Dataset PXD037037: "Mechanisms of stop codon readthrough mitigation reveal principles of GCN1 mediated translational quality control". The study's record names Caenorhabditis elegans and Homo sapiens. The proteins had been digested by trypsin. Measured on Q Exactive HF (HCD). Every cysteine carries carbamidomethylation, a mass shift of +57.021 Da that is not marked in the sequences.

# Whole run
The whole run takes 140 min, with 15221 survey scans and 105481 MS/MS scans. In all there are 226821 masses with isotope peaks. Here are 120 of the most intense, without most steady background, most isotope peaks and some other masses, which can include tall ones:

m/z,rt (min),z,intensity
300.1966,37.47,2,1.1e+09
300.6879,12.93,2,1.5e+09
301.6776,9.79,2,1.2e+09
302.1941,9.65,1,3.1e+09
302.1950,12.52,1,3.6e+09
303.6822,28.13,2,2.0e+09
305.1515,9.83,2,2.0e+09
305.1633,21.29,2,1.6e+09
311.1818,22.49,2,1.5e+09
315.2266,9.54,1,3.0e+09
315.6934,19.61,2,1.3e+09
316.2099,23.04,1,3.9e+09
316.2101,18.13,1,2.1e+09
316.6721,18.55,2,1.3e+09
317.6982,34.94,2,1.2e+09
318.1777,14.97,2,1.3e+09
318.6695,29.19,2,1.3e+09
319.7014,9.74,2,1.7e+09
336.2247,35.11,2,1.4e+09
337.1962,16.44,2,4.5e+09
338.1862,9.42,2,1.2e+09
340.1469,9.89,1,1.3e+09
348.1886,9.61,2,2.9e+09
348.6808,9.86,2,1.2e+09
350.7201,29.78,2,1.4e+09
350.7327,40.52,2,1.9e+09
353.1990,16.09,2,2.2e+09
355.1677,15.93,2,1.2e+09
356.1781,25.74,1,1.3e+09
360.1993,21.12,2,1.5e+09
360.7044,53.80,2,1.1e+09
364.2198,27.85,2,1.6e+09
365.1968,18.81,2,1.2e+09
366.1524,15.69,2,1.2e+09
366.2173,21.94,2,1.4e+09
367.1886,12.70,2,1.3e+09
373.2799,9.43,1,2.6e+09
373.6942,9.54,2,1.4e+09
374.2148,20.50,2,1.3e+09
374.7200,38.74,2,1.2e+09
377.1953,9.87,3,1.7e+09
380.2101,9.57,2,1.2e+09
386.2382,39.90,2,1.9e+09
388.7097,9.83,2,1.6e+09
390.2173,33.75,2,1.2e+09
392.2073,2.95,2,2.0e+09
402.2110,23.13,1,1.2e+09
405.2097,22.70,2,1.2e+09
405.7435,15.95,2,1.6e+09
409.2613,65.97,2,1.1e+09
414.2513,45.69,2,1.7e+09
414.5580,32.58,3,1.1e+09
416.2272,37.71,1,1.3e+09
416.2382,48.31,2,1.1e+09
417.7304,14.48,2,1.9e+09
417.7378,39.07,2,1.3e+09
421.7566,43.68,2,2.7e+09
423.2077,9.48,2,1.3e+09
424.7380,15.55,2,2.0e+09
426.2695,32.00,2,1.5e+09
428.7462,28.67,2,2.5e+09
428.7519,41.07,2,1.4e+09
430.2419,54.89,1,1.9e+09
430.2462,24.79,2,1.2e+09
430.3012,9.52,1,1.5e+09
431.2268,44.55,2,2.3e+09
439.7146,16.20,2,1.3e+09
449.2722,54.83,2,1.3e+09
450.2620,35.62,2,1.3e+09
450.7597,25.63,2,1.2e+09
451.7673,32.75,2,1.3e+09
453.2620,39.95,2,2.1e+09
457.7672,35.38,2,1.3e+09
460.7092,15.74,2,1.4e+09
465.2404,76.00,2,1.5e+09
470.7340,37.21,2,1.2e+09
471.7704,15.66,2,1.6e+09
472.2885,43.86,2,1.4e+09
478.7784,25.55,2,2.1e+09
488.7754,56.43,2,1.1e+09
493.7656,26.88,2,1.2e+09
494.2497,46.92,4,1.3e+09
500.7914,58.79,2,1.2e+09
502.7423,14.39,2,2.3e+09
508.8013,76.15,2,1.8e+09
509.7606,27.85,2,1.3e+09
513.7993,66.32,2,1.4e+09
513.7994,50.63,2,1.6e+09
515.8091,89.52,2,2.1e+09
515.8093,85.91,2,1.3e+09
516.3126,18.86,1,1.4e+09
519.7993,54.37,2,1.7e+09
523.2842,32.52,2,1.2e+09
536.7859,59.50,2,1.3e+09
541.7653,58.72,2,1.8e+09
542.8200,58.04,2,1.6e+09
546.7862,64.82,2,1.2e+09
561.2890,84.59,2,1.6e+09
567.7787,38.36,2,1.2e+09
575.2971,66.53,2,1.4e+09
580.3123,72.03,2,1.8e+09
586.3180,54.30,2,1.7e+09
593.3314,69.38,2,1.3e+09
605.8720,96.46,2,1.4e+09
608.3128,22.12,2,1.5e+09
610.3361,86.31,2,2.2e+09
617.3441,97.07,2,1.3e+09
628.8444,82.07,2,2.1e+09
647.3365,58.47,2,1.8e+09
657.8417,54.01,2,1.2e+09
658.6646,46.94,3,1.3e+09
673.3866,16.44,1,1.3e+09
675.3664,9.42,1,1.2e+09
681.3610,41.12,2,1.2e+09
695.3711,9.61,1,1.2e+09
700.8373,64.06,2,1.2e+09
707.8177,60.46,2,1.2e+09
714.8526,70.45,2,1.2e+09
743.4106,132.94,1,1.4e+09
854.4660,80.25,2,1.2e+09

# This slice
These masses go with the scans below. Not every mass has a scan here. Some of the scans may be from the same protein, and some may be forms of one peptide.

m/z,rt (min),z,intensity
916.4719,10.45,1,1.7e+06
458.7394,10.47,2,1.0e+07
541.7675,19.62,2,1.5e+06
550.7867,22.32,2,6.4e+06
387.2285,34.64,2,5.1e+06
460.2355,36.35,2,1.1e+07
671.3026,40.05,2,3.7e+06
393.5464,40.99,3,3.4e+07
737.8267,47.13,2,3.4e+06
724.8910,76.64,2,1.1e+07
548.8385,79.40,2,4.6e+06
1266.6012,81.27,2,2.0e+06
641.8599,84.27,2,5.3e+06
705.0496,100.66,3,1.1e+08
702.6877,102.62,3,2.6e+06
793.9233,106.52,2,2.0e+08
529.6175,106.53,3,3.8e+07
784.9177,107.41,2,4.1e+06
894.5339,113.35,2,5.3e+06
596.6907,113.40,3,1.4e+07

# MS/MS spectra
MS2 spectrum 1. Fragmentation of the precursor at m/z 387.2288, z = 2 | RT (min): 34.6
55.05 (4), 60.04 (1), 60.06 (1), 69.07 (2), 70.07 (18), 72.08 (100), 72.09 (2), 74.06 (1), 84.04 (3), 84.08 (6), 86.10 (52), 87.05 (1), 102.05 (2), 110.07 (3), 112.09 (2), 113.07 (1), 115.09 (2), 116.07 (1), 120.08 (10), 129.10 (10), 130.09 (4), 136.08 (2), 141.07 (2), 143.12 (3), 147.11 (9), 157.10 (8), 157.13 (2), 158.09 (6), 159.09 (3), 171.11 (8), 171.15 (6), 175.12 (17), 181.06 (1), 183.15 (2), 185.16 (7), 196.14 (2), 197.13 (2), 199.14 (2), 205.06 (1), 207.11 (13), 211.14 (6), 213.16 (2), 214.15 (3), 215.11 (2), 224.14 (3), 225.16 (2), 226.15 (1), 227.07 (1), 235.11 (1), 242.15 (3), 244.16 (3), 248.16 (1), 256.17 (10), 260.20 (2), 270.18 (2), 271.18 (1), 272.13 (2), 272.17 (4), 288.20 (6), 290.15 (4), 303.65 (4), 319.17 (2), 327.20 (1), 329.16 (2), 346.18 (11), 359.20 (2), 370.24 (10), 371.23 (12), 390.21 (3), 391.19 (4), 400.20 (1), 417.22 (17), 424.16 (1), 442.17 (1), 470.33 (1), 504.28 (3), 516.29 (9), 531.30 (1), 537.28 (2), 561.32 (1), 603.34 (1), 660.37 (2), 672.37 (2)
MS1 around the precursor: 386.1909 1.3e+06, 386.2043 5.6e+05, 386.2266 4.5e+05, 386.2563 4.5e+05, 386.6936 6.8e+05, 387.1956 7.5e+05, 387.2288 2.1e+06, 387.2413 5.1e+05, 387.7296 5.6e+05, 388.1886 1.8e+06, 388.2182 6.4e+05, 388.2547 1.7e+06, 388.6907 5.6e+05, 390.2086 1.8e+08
Ions assigned: 72.08 is imm V; 74.06 is imm T; 86.10 is imm L/I; 112.09 is imm R-NH3; 129.10 is internal VG-CO; 157.10 is internal VG; 158.09 is y(1)-NH3; 175.12 is y(1); 185.16 is a(2); 213.16 is b(2); 270.18 is b(3); 271.18 is y(2)-NH3; 288.20 is y(2); 371.23 is b(4); 504.28 is y(4); 660.37 is y(6)
Best match: IVGTDIR (0.75) or VGISEIR (0.20)

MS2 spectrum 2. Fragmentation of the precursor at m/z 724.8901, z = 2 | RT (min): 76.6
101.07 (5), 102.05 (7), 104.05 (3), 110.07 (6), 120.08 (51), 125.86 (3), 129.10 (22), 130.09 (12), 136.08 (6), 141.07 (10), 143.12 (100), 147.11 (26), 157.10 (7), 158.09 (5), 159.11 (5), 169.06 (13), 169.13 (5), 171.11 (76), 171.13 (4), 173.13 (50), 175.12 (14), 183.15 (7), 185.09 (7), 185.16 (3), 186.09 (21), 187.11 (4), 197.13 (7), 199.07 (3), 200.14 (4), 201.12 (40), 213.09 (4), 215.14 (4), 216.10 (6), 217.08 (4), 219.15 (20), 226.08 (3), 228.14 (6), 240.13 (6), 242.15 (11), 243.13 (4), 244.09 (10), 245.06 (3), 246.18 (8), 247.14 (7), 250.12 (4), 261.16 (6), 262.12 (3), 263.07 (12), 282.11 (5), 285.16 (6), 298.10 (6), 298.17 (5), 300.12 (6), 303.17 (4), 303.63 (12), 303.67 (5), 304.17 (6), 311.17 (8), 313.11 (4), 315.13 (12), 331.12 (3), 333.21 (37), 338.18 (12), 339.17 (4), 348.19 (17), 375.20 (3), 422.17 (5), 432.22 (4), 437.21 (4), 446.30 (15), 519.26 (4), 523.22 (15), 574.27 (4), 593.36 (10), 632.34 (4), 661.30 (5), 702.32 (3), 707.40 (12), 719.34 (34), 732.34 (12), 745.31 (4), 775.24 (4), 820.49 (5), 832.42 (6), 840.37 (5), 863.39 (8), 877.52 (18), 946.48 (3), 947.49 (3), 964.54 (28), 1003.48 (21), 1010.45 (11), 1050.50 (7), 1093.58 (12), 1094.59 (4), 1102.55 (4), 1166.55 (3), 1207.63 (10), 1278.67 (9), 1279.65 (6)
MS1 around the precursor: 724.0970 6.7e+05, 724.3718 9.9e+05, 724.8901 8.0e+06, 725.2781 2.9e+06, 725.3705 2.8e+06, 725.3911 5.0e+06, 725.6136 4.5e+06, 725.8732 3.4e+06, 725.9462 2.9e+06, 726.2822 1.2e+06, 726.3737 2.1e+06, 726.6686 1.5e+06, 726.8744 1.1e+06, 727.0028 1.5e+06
Ions assigned: 102.05 is imm E; 120.08 is imm F; 129.10 is y(1)-H2O; 130.09 is y(1)-NH3; 143.12 is a(2); 147.11 is y(1); 158.09 is internal AN-CO; 159.11 is internal SV-CO; 171.11 is b(2); 173.13 is internal IS-CO; 186.09 is internal AN; 187.11 is internal SV; 199.07 is internal ES-H2O; 200.14 is internal LN-CO; 201.12 is internal IS; 216.10 is internal NE-CO; 217.08 is internal ES; 226.08 is internal NE-H2O; 228.14 is internal LN; 242.15 is b(3); 244.09 is internal NE; 246.18 is y(2); 262.12 is internal NF; 285.16 is internal VAN; 313.11 is internal NES-H2O; 315.13 is internal ANE; 331.12 is internal NES; 333.21 is y(3); 338.18 is b(4)-H2O; 339.17 is b(4)-NH3; 348.19 is internal FIS; 446.30 is y(4); 593.36 is y(5); 707.40 is y(6); 820.49 is y(7); 877.52 is y(8); 964.54 is y(9); 1003.48 is b(10); 1093.58 is y(10); 1207.63 is y(11); 1278.67 is y(12)
Best match: AVANESGLNFISVK (0.99)

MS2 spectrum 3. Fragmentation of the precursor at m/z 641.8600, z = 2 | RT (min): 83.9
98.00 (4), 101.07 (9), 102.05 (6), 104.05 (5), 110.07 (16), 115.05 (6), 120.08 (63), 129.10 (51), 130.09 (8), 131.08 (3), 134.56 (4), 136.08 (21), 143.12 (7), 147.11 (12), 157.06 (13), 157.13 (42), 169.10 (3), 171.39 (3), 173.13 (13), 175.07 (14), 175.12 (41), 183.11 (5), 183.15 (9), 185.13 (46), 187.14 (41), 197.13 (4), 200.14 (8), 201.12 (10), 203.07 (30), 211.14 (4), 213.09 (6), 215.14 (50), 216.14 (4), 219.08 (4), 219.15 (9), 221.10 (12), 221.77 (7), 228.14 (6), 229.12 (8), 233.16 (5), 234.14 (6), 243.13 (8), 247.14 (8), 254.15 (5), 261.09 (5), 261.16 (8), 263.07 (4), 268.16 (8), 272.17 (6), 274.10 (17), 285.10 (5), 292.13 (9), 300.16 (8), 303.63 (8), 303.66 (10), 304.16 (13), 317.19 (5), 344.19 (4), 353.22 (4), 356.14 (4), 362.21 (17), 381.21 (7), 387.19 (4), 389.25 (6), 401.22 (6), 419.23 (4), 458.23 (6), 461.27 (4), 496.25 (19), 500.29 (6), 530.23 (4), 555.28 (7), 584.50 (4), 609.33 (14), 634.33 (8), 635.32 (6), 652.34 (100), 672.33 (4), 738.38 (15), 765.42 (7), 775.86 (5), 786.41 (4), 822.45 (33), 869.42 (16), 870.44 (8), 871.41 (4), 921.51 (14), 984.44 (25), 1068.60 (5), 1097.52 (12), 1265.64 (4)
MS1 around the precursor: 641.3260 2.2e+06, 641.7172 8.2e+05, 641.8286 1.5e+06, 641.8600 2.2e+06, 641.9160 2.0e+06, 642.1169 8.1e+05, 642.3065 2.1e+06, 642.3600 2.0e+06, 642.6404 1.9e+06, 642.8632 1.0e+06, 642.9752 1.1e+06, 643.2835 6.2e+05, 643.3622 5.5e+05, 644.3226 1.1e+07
Ions assigned: 120.08 is imm F; 175.12 is y(1); 187.14 is a(2); 197.13 is b(2)-H2O; 215.14 is b(2); 268.16 is internal GLP; 304.16 is internal FVG; 362.21 is b(3); 458.23 is y(4); 461.27 is b(4); 500.29 is b(5)-H2O; 555.28 is y(5); 634.33 is y(6)-H2O; 635.32 is y(6)-NH3; 652.34 is y(6); 765.42 is y(7); 822.45 is y(8); 921.51 is y(9); 1068.60 is y(10)
Best match: TLFVGLPPPADR (0.99)

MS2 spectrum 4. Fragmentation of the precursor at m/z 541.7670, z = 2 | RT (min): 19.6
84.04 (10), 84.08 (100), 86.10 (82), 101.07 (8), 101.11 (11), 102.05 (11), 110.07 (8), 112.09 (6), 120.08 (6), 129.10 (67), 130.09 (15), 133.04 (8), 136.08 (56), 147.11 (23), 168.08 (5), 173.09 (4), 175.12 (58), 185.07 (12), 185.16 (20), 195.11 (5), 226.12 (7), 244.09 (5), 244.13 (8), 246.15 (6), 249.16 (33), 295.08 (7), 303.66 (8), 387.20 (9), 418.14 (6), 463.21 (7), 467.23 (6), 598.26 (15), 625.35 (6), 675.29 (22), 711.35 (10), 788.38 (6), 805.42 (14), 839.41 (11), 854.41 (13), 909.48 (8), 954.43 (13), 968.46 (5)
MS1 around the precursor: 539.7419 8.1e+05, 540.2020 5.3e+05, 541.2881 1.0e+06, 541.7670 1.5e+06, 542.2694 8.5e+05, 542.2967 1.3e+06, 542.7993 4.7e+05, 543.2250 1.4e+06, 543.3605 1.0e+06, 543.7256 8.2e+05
Ions assigned: 84.04 is imm E-H2O; 84.08 is imm K-NH3; 86.10 is imm L/I; 101.07 is imm Q; 101.11 is a(1); 102.05 is imm E; 112.09 is imm R-NH3; 136.08 is imm Y; 175.12 is y(1); 226.12 is b(2)-H2O; 244.13 is b(2); 467.23 is y(3); 598.26 is y(4); 711.35 is y(5); 839.41 is y(6); 954.43 is y(7)
Best match: KDQIMYER (0.99)

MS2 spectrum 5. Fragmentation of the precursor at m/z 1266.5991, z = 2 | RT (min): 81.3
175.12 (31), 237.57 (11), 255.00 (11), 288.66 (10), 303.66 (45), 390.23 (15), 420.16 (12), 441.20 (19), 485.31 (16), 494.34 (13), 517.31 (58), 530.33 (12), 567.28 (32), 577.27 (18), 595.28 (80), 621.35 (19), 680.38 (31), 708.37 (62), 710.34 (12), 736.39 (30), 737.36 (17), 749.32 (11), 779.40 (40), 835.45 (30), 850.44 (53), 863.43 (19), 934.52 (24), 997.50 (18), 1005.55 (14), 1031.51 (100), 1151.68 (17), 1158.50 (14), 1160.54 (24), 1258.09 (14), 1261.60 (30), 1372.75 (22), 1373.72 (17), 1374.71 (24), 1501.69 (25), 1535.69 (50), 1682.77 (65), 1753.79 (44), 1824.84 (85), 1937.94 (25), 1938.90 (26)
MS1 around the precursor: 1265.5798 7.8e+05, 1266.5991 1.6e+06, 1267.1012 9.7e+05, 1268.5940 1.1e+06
Ions assigned: no assignments
Best match: unknown

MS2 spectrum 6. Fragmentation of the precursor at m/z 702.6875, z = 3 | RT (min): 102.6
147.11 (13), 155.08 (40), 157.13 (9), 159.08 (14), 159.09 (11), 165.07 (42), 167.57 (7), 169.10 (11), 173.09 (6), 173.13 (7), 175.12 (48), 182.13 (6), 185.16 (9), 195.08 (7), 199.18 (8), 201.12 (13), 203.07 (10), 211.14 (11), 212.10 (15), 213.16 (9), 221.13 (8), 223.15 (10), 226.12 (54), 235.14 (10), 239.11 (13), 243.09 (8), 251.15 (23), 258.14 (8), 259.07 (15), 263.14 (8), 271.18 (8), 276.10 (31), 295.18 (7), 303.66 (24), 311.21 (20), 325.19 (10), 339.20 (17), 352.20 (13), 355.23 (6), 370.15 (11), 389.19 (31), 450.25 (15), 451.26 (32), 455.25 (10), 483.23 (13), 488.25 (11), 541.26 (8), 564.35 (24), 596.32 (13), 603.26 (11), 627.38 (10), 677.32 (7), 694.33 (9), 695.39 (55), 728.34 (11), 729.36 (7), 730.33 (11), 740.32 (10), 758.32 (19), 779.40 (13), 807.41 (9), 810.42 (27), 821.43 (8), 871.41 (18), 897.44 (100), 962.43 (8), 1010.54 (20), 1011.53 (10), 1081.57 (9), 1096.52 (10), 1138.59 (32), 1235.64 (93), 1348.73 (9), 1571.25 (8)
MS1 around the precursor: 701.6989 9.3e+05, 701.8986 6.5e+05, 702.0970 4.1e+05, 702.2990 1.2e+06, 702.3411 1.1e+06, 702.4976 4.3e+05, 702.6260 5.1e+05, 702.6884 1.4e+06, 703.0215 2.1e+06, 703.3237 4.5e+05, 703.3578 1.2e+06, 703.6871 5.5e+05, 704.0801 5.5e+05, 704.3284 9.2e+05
Ions assigned: 155.08 is internal PG; 173.13 is internal IS-CO; 175.12 is y(1); 201.12 is internal IS; 203.07 is internal SD; 211.14 is internal LP; 212.10 is b(2)-CH4SO; 223.15 is internal HL-CO; 226.12 is internal PGA; 239.11 is internal TH; 251.15 is internal HL; 259.07 is b(2)-NH3; 271.18 is y(2)-NH3; 276.10 is b(2); 325.19 is b(3)-CH4SO; 339.20 is internal LPGA; 352.20 is internal THL; 370.15 is internal MTH; 389.19 is b(3); 451.26 is y(3); 541.26 is internal PGAISD; 564.35 is y(4); 603.26 is b(5)-H2O; 694.33 is b(6)-CH4SO; 695.39 is y(5); 740.32 is b(6)-H2O; 758.32 is b(6); 807.41 is b(7)-CH4SO; 810.42 is y(6); 871.41 is b(7); 897.44 is y(7); 1010.54 is y(8); 1081.57 is y(9); 1096.52 is b(10); 1138.59 is y(10); 1235.64 is y(11); 1348.73 is y(12)
Best match: M(ox)QIMTHLPGAISDMIYIR (0.99)

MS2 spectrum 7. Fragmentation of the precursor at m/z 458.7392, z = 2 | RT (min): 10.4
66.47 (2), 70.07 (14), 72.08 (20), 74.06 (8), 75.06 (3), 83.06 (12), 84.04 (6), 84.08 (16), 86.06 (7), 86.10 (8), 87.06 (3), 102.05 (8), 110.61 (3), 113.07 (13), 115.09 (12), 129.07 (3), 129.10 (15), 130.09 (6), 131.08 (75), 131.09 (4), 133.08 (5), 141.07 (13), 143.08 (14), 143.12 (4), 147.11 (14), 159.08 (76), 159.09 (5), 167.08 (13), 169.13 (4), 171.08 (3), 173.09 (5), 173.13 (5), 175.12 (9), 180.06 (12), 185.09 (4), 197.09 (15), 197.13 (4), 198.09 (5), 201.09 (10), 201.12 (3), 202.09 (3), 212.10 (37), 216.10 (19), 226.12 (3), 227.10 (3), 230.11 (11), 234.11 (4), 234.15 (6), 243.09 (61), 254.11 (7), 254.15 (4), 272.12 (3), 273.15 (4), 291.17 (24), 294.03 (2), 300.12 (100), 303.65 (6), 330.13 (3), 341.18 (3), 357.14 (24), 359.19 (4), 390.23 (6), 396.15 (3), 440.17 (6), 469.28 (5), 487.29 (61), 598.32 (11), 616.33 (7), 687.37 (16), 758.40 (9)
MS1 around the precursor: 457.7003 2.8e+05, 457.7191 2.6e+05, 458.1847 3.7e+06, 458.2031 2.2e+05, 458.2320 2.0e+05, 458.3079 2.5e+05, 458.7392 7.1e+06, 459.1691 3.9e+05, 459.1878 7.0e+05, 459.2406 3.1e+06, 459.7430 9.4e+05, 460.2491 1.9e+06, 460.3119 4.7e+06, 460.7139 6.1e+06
Ions assigned: 70.07 is imm P; 72.08 is imm V; 84.04 is imm E-H2O; 84.08 is imm K-NH3; 102.05 is imm E; 115.09 is internal AA-CO; 129.10 is y(1)-H2O; 130.09 is y(1)-NH3; 131.08 is a(2); 141.07 is b(2)-H2O; 143.08 is internal AA; 147.11 is y(1); 159.08 is b(2); 169.13 is internal PV-CO; 173.09 is internal AE-CO; 197.13 is internal PV; 201.09 is internal AE; 212.10 is b(3)-H2O; 227.10 is internal EP; 230.11 is b(3); 234.15 is y(2); 254.11 is internal AAE-H2O; 254.15 is internal PVG; 272.12 is internal AAE; 273.15 is y(3)-H2O; 291.17 is y(3); 341.18 is internal PVGS; 390.23 is y(4); 469.28 is y(5)-H2O; 487.29 is y(5); 598.32 is y(6)-H2O; 616.33 is y(6); 687.37 is y(7); 758.40 is y(8)
Best match: ASAAEPVGSK (0.99)

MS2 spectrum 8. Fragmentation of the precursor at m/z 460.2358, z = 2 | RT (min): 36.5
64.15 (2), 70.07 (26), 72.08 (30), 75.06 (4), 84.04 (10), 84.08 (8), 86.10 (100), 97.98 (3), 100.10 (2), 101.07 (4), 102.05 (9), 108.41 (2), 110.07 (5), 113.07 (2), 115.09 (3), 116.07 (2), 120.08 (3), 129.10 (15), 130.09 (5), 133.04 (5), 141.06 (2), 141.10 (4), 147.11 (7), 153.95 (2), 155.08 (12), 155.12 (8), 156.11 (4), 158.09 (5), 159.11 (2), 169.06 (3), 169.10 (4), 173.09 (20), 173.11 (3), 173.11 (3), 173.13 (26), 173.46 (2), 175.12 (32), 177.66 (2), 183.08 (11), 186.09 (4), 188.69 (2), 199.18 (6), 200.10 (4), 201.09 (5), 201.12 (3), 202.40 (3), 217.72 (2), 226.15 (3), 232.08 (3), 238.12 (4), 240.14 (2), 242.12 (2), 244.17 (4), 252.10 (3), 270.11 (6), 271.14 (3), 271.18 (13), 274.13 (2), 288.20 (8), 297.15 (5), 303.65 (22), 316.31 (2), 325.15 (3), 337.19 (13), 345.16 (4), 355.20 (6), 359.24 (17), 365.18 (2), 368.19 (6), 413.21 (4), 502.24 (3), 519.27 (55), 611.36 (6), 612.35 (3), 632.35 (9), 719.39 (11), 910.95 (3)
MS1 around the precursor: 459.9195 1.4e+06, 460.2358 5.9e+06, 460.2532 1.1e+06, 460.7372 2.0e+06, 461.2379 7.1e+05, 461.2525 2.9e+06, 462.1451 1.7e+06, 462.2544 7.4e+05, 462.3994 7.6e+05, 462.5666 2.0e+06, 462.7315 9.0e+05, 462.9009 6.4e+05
Ions assigned: 84.04 is imm E-H2O; 86.10 is imm L/I; 102.05 is a(1); 133.04 is imm C(cam); 158.09 is y(1)-NH3; 173.09 is a(2); 173.13 is internal SI-CO; 175.12 is y(1); 183.08 is b(2)-H2O; 201.09 is b(2); 201.12 is internal SI; 232.08 is internal CA; 270.11 is b(3)-H2O; 271.18 is y(2)-NH3; 288.20 is y(2); 345.16 is internal ICA; 359.24 is y(3); 502.24 is y(4)-NH3; 519.27 is y(4); 632.35 is y(5); 719.39 is y(6)
Best match: EASICALR (0.99)

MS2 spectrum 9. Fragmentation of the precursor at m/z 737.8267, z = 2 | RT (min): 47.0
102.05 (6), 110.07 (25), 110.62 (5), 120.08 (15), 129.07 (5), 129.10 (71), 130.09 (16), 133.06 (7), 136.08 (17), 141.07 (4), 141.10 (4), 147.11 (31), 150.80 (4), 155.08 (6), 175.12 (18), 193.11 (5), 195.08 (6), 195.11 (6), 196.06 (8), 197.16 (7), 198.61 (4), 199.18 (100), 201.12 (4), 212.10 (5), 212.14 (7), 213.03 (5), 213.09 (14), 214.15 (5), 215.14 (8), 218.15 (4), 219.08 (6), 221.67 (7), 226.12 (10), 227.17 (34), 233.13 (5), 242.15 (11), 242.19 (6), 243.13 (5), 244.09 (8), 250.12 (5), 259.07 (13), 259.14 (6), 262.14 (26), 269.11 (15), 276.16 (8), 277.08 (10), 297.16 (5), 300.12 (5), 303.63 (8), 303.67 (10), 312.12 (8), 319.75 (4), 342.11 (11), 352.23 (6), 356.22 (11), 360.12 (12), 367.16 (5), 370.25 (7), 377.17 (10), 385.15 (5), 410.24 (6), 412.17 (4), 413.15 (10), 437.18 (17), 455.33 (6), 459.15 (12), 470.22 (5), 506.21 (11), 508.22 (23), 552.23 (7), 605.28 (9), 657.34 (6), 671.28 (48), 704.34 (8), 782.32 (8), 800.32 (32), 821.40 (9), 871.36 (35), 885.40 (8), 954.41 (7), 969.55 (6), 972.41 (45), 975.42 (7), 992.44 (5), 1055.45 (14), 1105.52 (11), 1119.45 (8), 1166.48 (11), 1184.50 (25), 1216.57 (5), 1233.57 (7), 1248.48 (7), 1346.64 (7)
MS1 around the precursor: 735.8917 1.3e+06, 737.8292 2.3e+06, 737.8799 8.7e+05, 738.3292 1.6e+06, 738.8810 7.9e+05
Ions assigned: no assignments
Best match: no reliable match

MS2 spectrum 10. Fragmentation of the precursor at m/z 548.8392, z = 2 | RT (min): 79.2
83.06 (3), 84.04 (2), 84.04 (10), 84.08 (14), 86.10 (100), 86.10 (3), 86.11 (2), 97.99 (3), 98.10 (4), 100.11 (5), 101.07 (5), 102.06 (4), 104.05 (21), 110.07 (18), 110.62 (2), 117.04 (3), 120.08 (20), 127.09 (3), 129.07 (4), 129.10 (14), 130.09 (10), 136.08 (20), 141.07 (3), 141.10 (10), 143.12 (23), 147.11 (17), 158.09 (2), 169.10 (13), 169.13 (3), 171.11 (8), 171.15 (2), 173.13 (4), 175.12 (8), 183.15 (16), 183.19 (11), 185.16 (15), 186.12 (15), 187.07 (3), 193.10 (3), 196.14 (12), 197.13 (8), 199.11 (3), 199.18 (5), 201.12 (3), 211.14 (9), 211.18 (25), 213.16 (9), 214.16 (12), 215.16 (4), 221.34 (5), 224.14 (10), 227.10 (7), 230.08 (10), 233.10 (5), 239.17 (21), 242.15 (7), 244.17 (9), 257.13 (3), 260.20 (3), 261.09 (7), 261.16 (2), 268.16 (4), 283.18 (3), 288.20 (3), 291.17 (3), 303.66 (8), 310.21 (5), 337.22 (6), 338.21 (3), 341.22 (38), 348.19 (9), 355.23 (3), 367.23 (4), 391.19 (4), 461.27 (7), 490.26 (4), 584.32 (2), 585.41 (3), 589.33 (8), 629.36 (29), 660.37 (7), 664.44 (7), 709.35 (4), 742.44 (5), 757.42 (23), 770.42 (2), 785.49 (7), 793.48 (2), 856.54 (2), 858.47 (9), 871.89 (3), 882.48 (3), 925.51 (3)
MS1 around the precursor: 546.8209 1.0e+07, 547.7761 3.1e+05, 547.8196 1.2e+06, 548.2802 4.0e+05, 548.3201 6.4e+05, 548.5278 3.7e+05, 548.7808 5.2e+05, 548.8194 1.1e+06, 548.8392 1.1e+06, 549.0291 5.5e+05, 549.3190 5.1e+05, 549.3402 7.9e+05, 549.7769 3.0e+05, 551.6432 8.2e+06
Ions assigned: 84.04 is imm Q-NH3; 84.08 is imm K-NH3; 86.10 is imm L/I; 101.07 is a(1); 129.10 is y(1)-H2O; 130.09 is y(1)-NH3; 147.11 is y(1); 186.12 is y(2)-H2O; 214.16 is a(2); 224.14 is b(2)-H2O; 242.15 is b(2); 291.17 is y(3); 337.22 is b(3)-H2O; 338.21 is b(3)-NH3; 348.19 is y(4); 355.23 is b(3); 461.27 is y(5); 629.36 is y(7); 742.44 is y(8)
Best match: QLILPALGSGK (0.99)

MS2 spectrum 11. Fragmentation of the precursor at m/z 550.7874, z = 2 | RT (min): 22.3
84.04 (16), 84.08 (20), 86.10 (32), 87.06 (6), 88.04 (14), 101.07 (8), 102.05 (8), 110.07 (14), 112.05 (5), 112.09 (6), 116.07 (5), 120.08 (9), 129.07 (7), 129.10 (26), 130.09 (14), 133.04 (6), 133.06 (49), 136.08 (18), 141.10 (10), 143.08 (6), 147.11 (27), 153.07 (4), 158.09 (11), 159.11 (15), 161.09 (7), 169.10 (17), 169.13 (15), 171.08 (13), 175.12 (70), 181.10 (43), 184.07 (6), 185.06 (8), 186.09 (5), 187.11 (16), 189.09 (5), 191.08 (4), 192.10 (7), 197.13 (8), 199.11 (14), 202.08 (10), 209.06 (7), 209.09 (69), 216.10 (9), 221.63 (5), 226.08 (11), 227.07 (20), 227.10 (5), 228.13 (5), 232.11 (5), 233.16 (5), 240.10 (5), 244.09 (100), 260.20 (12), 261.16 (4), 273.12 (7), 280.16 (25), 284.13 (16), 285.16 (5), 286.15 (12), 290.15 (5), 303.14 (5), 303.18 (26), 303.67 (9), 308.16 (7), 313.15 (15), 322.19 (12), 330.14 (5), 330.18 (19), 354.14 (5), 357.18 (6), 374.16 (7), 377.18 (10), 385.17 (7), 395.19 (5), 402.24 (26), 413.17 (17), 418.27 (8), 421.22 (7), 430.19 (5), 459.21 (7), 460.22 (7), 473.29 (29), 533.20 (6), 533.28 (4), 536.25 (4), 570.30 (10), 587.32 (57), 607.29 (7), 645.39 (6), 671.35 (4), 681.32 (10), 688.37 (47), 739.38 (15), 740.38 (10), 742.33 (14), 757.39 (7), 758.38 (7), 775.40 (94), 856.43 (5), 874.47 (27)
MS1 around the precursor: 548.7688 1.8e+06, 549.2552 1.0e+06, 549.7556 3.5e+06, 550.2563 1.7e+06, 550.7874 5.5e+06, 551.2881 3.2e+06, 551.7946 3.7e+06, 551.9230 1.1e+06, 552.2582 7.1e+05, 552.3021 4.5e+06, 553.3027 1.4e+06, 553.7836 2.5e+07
Ions assigned: 84.04 is imm E-H2O; 87.06 is imm N; 101.07 is imm Q; 102.05 is a(1); 112.09 is imm R-NH3; 158.09 is y(1)-NH3; 175.12 is y(1); 199.11 is a(2); 209.09 is b(2)-H2O; 227.10 is b(2); 285.16 is internal NAV; 286.15 is y(2)-NH3; 303.18 is y(2); 308.16 is b(3)-H2O; 374.16 is internal STNA; 395.19 is b(4)-H2O; 402.24 is y(3); 473.29 is y(4); 570.30 is y(5)-NH3; 587.32 is y(5); 671.35 is y(6)-NH3; 681.32 is b(7)-H2O; 688.37 is y(6); 757.39 is y(7)-H2O; 758.38 is y(7)-NH3; 775.40 is y(7); 874.47 is y(8)
Best match: EPVSTNAVQR (0.99)

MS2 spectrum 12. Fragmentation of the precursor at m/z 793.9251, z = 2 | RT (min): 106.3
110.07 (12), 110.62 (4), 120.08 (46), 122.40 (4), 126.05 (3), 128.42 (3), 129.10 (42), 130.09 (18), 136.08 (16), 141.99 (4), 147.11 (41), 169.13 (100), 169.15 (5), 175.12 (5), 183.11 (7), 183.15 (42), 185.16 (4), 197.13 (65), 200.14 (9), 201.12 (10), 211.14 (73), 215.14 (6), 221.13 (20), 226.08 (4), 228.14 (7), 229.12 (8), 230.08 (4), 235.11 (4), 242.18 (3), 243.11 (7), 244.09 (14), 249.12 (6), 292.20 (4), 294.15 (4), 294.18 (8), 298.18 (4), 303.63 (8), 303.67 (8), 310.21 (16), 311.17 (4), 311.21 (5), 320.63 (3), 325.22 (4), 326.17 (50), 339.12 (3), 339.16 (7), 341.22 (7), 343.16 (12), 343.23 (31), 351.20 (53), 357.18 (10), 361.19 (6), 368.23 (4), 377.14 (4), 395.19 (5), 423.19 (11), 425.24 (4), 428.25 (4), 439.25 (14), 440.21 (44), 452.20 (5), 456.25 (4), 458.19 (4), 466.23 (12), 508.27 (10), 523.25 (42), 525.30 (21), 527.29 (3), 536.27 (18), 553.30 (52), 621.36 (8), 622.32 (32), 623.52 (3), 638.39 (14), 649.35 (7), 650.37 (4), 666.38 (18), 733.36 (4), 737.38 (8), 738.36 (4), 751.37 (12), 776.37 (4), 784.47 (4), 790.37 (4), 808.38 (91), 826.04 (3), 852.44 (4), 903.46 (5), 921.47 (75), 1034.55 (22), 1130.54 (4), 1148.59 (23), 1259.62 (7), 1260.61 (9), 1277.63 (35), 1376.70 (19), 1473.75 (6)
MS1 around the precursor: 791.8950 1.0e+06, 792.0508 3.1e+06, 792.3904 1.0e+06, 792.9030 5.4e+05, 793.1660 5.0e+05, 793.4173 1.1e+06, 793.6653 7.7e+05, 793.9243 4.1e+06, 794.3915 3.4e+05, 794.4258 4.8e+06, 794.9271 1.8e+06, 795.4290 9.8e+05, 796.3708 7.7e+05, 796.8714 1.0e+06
Ions assigned: 120.08 is imm F; 129.10 is y(1)-H2O; 130.09 is y(1)-NH3; 147.11 is y(1); 169.13 is internal PV-CO; 183.15 is a(2); 197.13 is internal PV; 200.14 is internal NI-CO; 201.12 is internal VE-CO; 211.14 is b(2); 226.08 is internal EN-H2O; 228.14 is internal NI; 229.12 is internal VE; 230.08 is internal GDG; 244.09 is internal EN; 292.20 is b(3)-H2O; 294.18 is y(2); 310.21 is b(3); 326.17 is internal PVE; 339.16 is internal ENI-H2O; 341.22 is internal NIL; 343.16 is internal VEN; 351.20 is y(3); 357.18 is internal ENI; 377.14 is internal GDGF; 439.25 is b(4); 440.21 is internal PVEN; 456.25 is internal VENI; 466.23 is y(4); 523.25 is y(5); 525.30 is a(5); 536.27 is b(5)-NH3; 553.30 is b(5); 622.32 is y(6); 638.39 is a(6); 649.35 is b(6)-NH3; 666.38 is b(6); 733.36 is y(7)-H2O; 737.38 is y(14)^2; 751.37 is y(7); 790.37 is y(8)-H2O; 808.38 is y(8); 903.46 is y(9)-H2O; 921.47 is y(9); 1034.55 is y(10); 1148.59 is y(11); 1259.62 is y(12)-H2O; 1260.61 is y(12)-NH3; 1277.63 is y(12); 1376.70 is y(13); 1473.75 is y(14)
Best match: IPVENILGEVGDGFK (0.99)

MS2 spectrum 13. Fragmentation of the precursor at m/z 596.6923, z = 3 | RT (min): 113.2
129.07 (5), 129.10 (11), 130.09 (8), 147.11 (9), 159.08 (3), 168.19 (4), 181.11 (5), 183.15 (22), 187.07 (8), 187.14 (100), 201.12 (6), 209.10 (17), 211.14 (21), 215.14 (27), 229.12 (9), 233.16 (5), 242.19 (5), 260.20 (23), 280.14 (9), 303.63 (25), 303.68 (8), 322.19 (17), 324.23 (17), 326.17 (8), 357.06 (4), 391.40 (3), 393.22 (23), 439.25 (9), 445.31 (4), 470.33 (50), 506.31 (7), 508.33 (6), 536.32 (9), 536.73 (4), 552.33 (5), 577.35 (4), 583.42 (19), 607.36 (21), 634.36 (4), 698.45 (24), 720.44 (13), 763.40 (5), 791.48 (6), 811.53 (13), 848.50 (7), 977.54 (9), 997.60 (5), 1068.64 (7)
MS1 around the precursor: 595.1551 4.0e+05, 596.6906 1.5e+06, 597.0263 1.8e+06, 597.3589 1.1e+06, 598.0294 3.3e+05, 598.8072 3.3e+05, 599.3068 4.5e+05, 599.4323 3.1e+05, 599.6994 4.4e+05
Ions assigned: 129.07 is internal AG; 129.10 is y(1)-H2O; 130.09 is y(1)-NH3; 147.11 is y(1); 159.08 is internal GE-CO; 181.11 is internal AH-CO; 183.15 is internal LP-CO; 187.07 is internal GE; 187.14 is y(3)^2; 201.12 is internal LD-CO; 209.10 is internal AH; 211.14 is internal LP; 215.14 is b(2); 229.12 is internal LD; 242.19 is y(2)-H2O; 260.20 is y(2); 280.14 is internal AHA; 322.19 is internal LAH; 324.23 is internal LPI; 326.17 is internal DLP; 393.22 is internal LAHA; 439.25 is internal LDLP; 470.33 is y(4); 508.33 is a(5); 536.32 is b(5); 583.42 is y(5); 607.36 is b(6); 698.45 is y(6); 720.44 is b(7); 791.48 is b(8); 811.53 is y(7); 848.50 is b(9); 977.54 is b(10); 997.60 is y(9); 1068.64 is y(10)
Best match: TLLAHAIAGELDLPILK (0.99)

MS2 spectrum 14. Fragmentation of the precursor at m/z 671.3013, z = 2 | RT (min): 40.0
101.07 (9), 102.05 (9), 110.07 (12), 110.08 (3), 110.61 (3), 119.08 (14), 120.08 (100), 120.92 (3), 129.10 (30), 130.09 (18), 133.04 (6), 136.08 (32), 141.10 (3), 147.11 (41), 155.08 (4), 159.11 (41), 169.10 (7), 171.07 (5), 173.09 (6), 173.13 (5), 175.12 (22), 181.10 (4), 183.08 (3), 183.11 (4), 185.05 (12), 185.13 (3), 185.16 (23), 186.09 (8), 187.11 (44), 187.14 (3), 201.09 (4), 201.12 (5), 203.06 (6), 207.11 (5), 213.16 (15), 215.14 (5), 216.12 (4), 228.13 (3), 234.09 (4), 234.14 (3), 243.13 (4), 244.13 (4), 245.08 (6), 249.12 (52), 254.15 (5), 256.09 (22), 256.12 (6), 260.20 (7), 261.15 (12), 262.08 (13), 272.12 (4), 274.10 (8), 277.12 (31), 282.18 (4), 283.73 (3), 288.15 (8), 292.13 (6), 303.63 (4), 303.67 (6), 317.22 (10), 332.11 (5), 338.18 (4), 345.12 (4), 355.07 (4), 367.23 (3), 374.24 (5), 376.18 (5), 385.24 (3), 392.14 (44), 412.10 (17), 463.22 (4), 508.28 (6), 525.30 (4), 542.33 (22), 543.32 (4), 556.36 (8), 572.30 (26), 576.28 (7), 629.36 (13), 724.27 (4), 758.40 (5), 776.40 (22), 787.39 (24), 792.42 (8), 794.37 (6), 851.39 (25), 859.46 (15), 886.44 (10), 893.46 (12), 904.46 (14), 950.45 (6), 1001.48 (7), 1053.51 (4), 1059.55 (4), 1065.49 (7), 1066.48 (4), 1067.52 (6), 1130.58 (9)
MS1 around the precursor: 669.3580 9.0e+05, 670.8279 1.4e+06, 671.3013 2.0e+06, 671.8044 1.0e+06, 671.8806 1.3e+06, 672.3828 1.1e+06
Ions assigned: 102.05 is imm E; 120.08 is imm F; 129.10 is y(1)-H2O; 130.09 is y(1)-NH3; 147.11 is y(1); 249.12 is a(2); 260.20 is y(2); 272.12 is internal DVG; 277.12 is b(2); 392.14 is b(3); 508.28 is y(4); 787.39 is y(8)-CH4SO; 794.37 is y(7); 851.39 is y(8); 950.45 is y(9); 1001.48 is y(10)-CH4SO; 1065.49 is y(10)
Best match: FEDVGGNDM(ox)TLK (0.99)

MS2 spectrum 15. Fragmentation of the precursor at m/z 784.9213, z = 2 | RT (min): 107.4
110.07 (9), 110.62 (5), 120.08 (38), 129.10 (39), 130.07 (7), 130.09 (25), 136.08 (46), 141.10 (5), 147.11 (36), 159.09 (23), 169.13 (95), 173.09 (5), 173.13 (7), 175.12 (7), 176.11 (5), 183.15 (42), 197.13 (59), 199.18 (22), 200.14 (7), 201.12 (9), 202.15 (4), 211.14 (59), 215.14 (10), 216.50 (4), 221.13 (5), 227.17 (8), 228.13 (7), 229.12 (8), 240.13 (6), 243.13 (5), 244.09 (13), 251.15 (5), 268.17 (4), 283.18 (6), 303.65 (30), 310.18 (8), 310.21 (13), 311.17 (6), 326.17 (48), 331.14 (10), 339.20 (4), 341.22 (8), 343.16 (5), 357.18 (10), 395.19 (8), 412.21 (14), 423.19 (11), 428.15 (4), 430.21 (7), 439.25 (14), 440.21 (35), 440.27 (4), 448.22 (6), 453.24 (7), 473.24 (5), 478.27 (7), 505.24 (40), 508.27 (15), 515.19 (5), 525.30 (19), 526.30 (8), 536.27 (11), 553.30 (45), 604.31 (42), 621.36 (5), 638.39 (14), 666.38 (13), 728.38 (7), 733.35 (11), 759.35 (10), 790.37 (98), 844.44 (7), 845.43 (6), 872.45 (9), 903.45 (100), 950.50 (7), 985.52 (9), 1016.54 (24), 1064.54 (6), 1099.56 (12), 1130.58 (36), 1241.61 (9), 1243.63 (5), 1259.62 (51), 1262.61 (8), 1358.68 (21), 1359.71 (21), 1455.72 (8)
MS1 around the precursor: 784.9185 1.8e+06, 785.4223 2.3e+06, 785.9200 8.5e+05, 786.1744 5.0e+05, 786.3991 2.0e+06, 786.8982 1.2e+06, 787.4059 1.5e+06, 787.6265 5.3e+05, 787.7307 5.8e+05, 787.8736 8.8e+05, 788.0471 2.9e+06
Compared with scan 12, this peptide measures about 18.01 Da lighter. The peaks in common include scan 12's b(2), b(3), b(4), b(5), b(6) and y(1). Shifted by that mass: that scan's y(4) to 448.22, y(5) to 505.24, y(6) to 604.31, y(7) to 733.35, y(8) to 790.37.
Ions assigned: 120.08 is imm F; 129.10 is y(1)-H2O; 130.09 is y(1)-NH3; 147.11 is y(1); 169.13 is internal PV-CO; 183.15 is a(2); 197.13 is internal PV; 199.18 is internal IL-CO; 200.14 is internal NI-CO; 201.12 is internal VE-CO; 211.14 is b(2); 227.17 is internal IL; 228.13 is internal NI; 229.12 is internal VE; 244.09 is internal EN; 310.21 is b(3); 326.17 is internal PVE; 341.22 is internal NIL; 343.16 is internal VEN; 357.18 is internal ENI; 430.21 is y(4)-H2O; 439.25 is b(4); 440.21 is internal PVEN; 448.22 is y(4); 505.24 is y(5); 525.30 is a(5); 536.27 is b(5)-NH3; 553.30 is b(5); 604.31 is y(6); 638.39 is a(6); 666.38 is b(6); 728.38 is y(14)^2; 733.35 is y(7); 790.37 is y(8); 903.45 is y(9); 1016.54 is y(10); 1130.58 is y(11); 1241.61 is y(12)-H2O; 1259.62 is y(12); 1358.68 is y(13)
Best match: IPVENILGEVGD(-h2o)GFK (0.85)

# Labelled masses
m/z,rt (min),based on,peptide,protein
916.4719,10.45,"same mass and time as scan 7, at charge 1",ASAAEPVGSK,BDH1
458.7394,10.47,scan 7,ASAAEPVGSK,BDH1
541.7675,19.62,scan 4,KDQIMYER,NVL
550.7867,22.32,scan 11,EPVSTNAVQR,RPUSD4
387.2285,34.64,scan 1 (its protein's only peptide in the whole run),IVGTDIR (uncertain),"RNF123, if the peptide is right (rests on one peptide)"
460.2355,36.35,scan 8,EASICALR,NVL
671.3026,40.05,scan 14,FEDVGGNDM(ox)TLK,NVL
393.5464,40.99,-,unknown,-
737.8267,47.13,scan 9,unknown,-
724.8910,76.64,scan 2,AVANESGLNFISVK,NVL
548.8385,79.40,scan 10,QLILPALGSGK,RPUSD4
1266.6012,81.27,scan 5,unknown,-
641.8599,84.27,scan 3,TLFVGLPPPADR,NVL
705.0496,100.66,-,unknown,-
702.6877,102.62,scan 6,M(ox)QIMTHLPGAISDMIYIR,BDH1
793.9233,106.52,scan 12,IPVENILGEVGDGFK,ACAD9
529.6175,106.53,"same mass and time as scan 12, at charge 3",IPVENILGEVGDGFK,ACAD9
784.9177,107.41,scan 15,IPVENILGEVGD(-h2o)GFK,ACAD9
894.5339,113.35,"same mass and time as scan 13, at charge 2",TLLAHAIAGELDLPILK,NVL
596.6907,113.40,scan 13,TLLAHAIAGELDLPILK,NVL

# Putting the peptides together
- Scans 2, 3, 4, 8, 13 and 14: 6 peptides of Nuclear valosin-containing protein-like (NVL, O15381, Homo sapiens). These scans cover residues 264-275, 312-328, 634-647, 743-754, 799-806 and 842-849 of its 856 residues.
- Scans 6 and 7: 2 peptides of D-beta-hydroxybutyrate dehydrogenase, mitochondrial (BDH1, Q02338, Homo sapiens). These scans cover residues 47-56 and 326-343 of its 343 residues.
- Scans 10 and 11: 2 peptides of Pseudouridylate synthase RPUSD4, mitochondrial (RPUSD4, Q96CM3, Homo sapiens). These scans cover residues 62-71 and 326-336 of its 377 residues.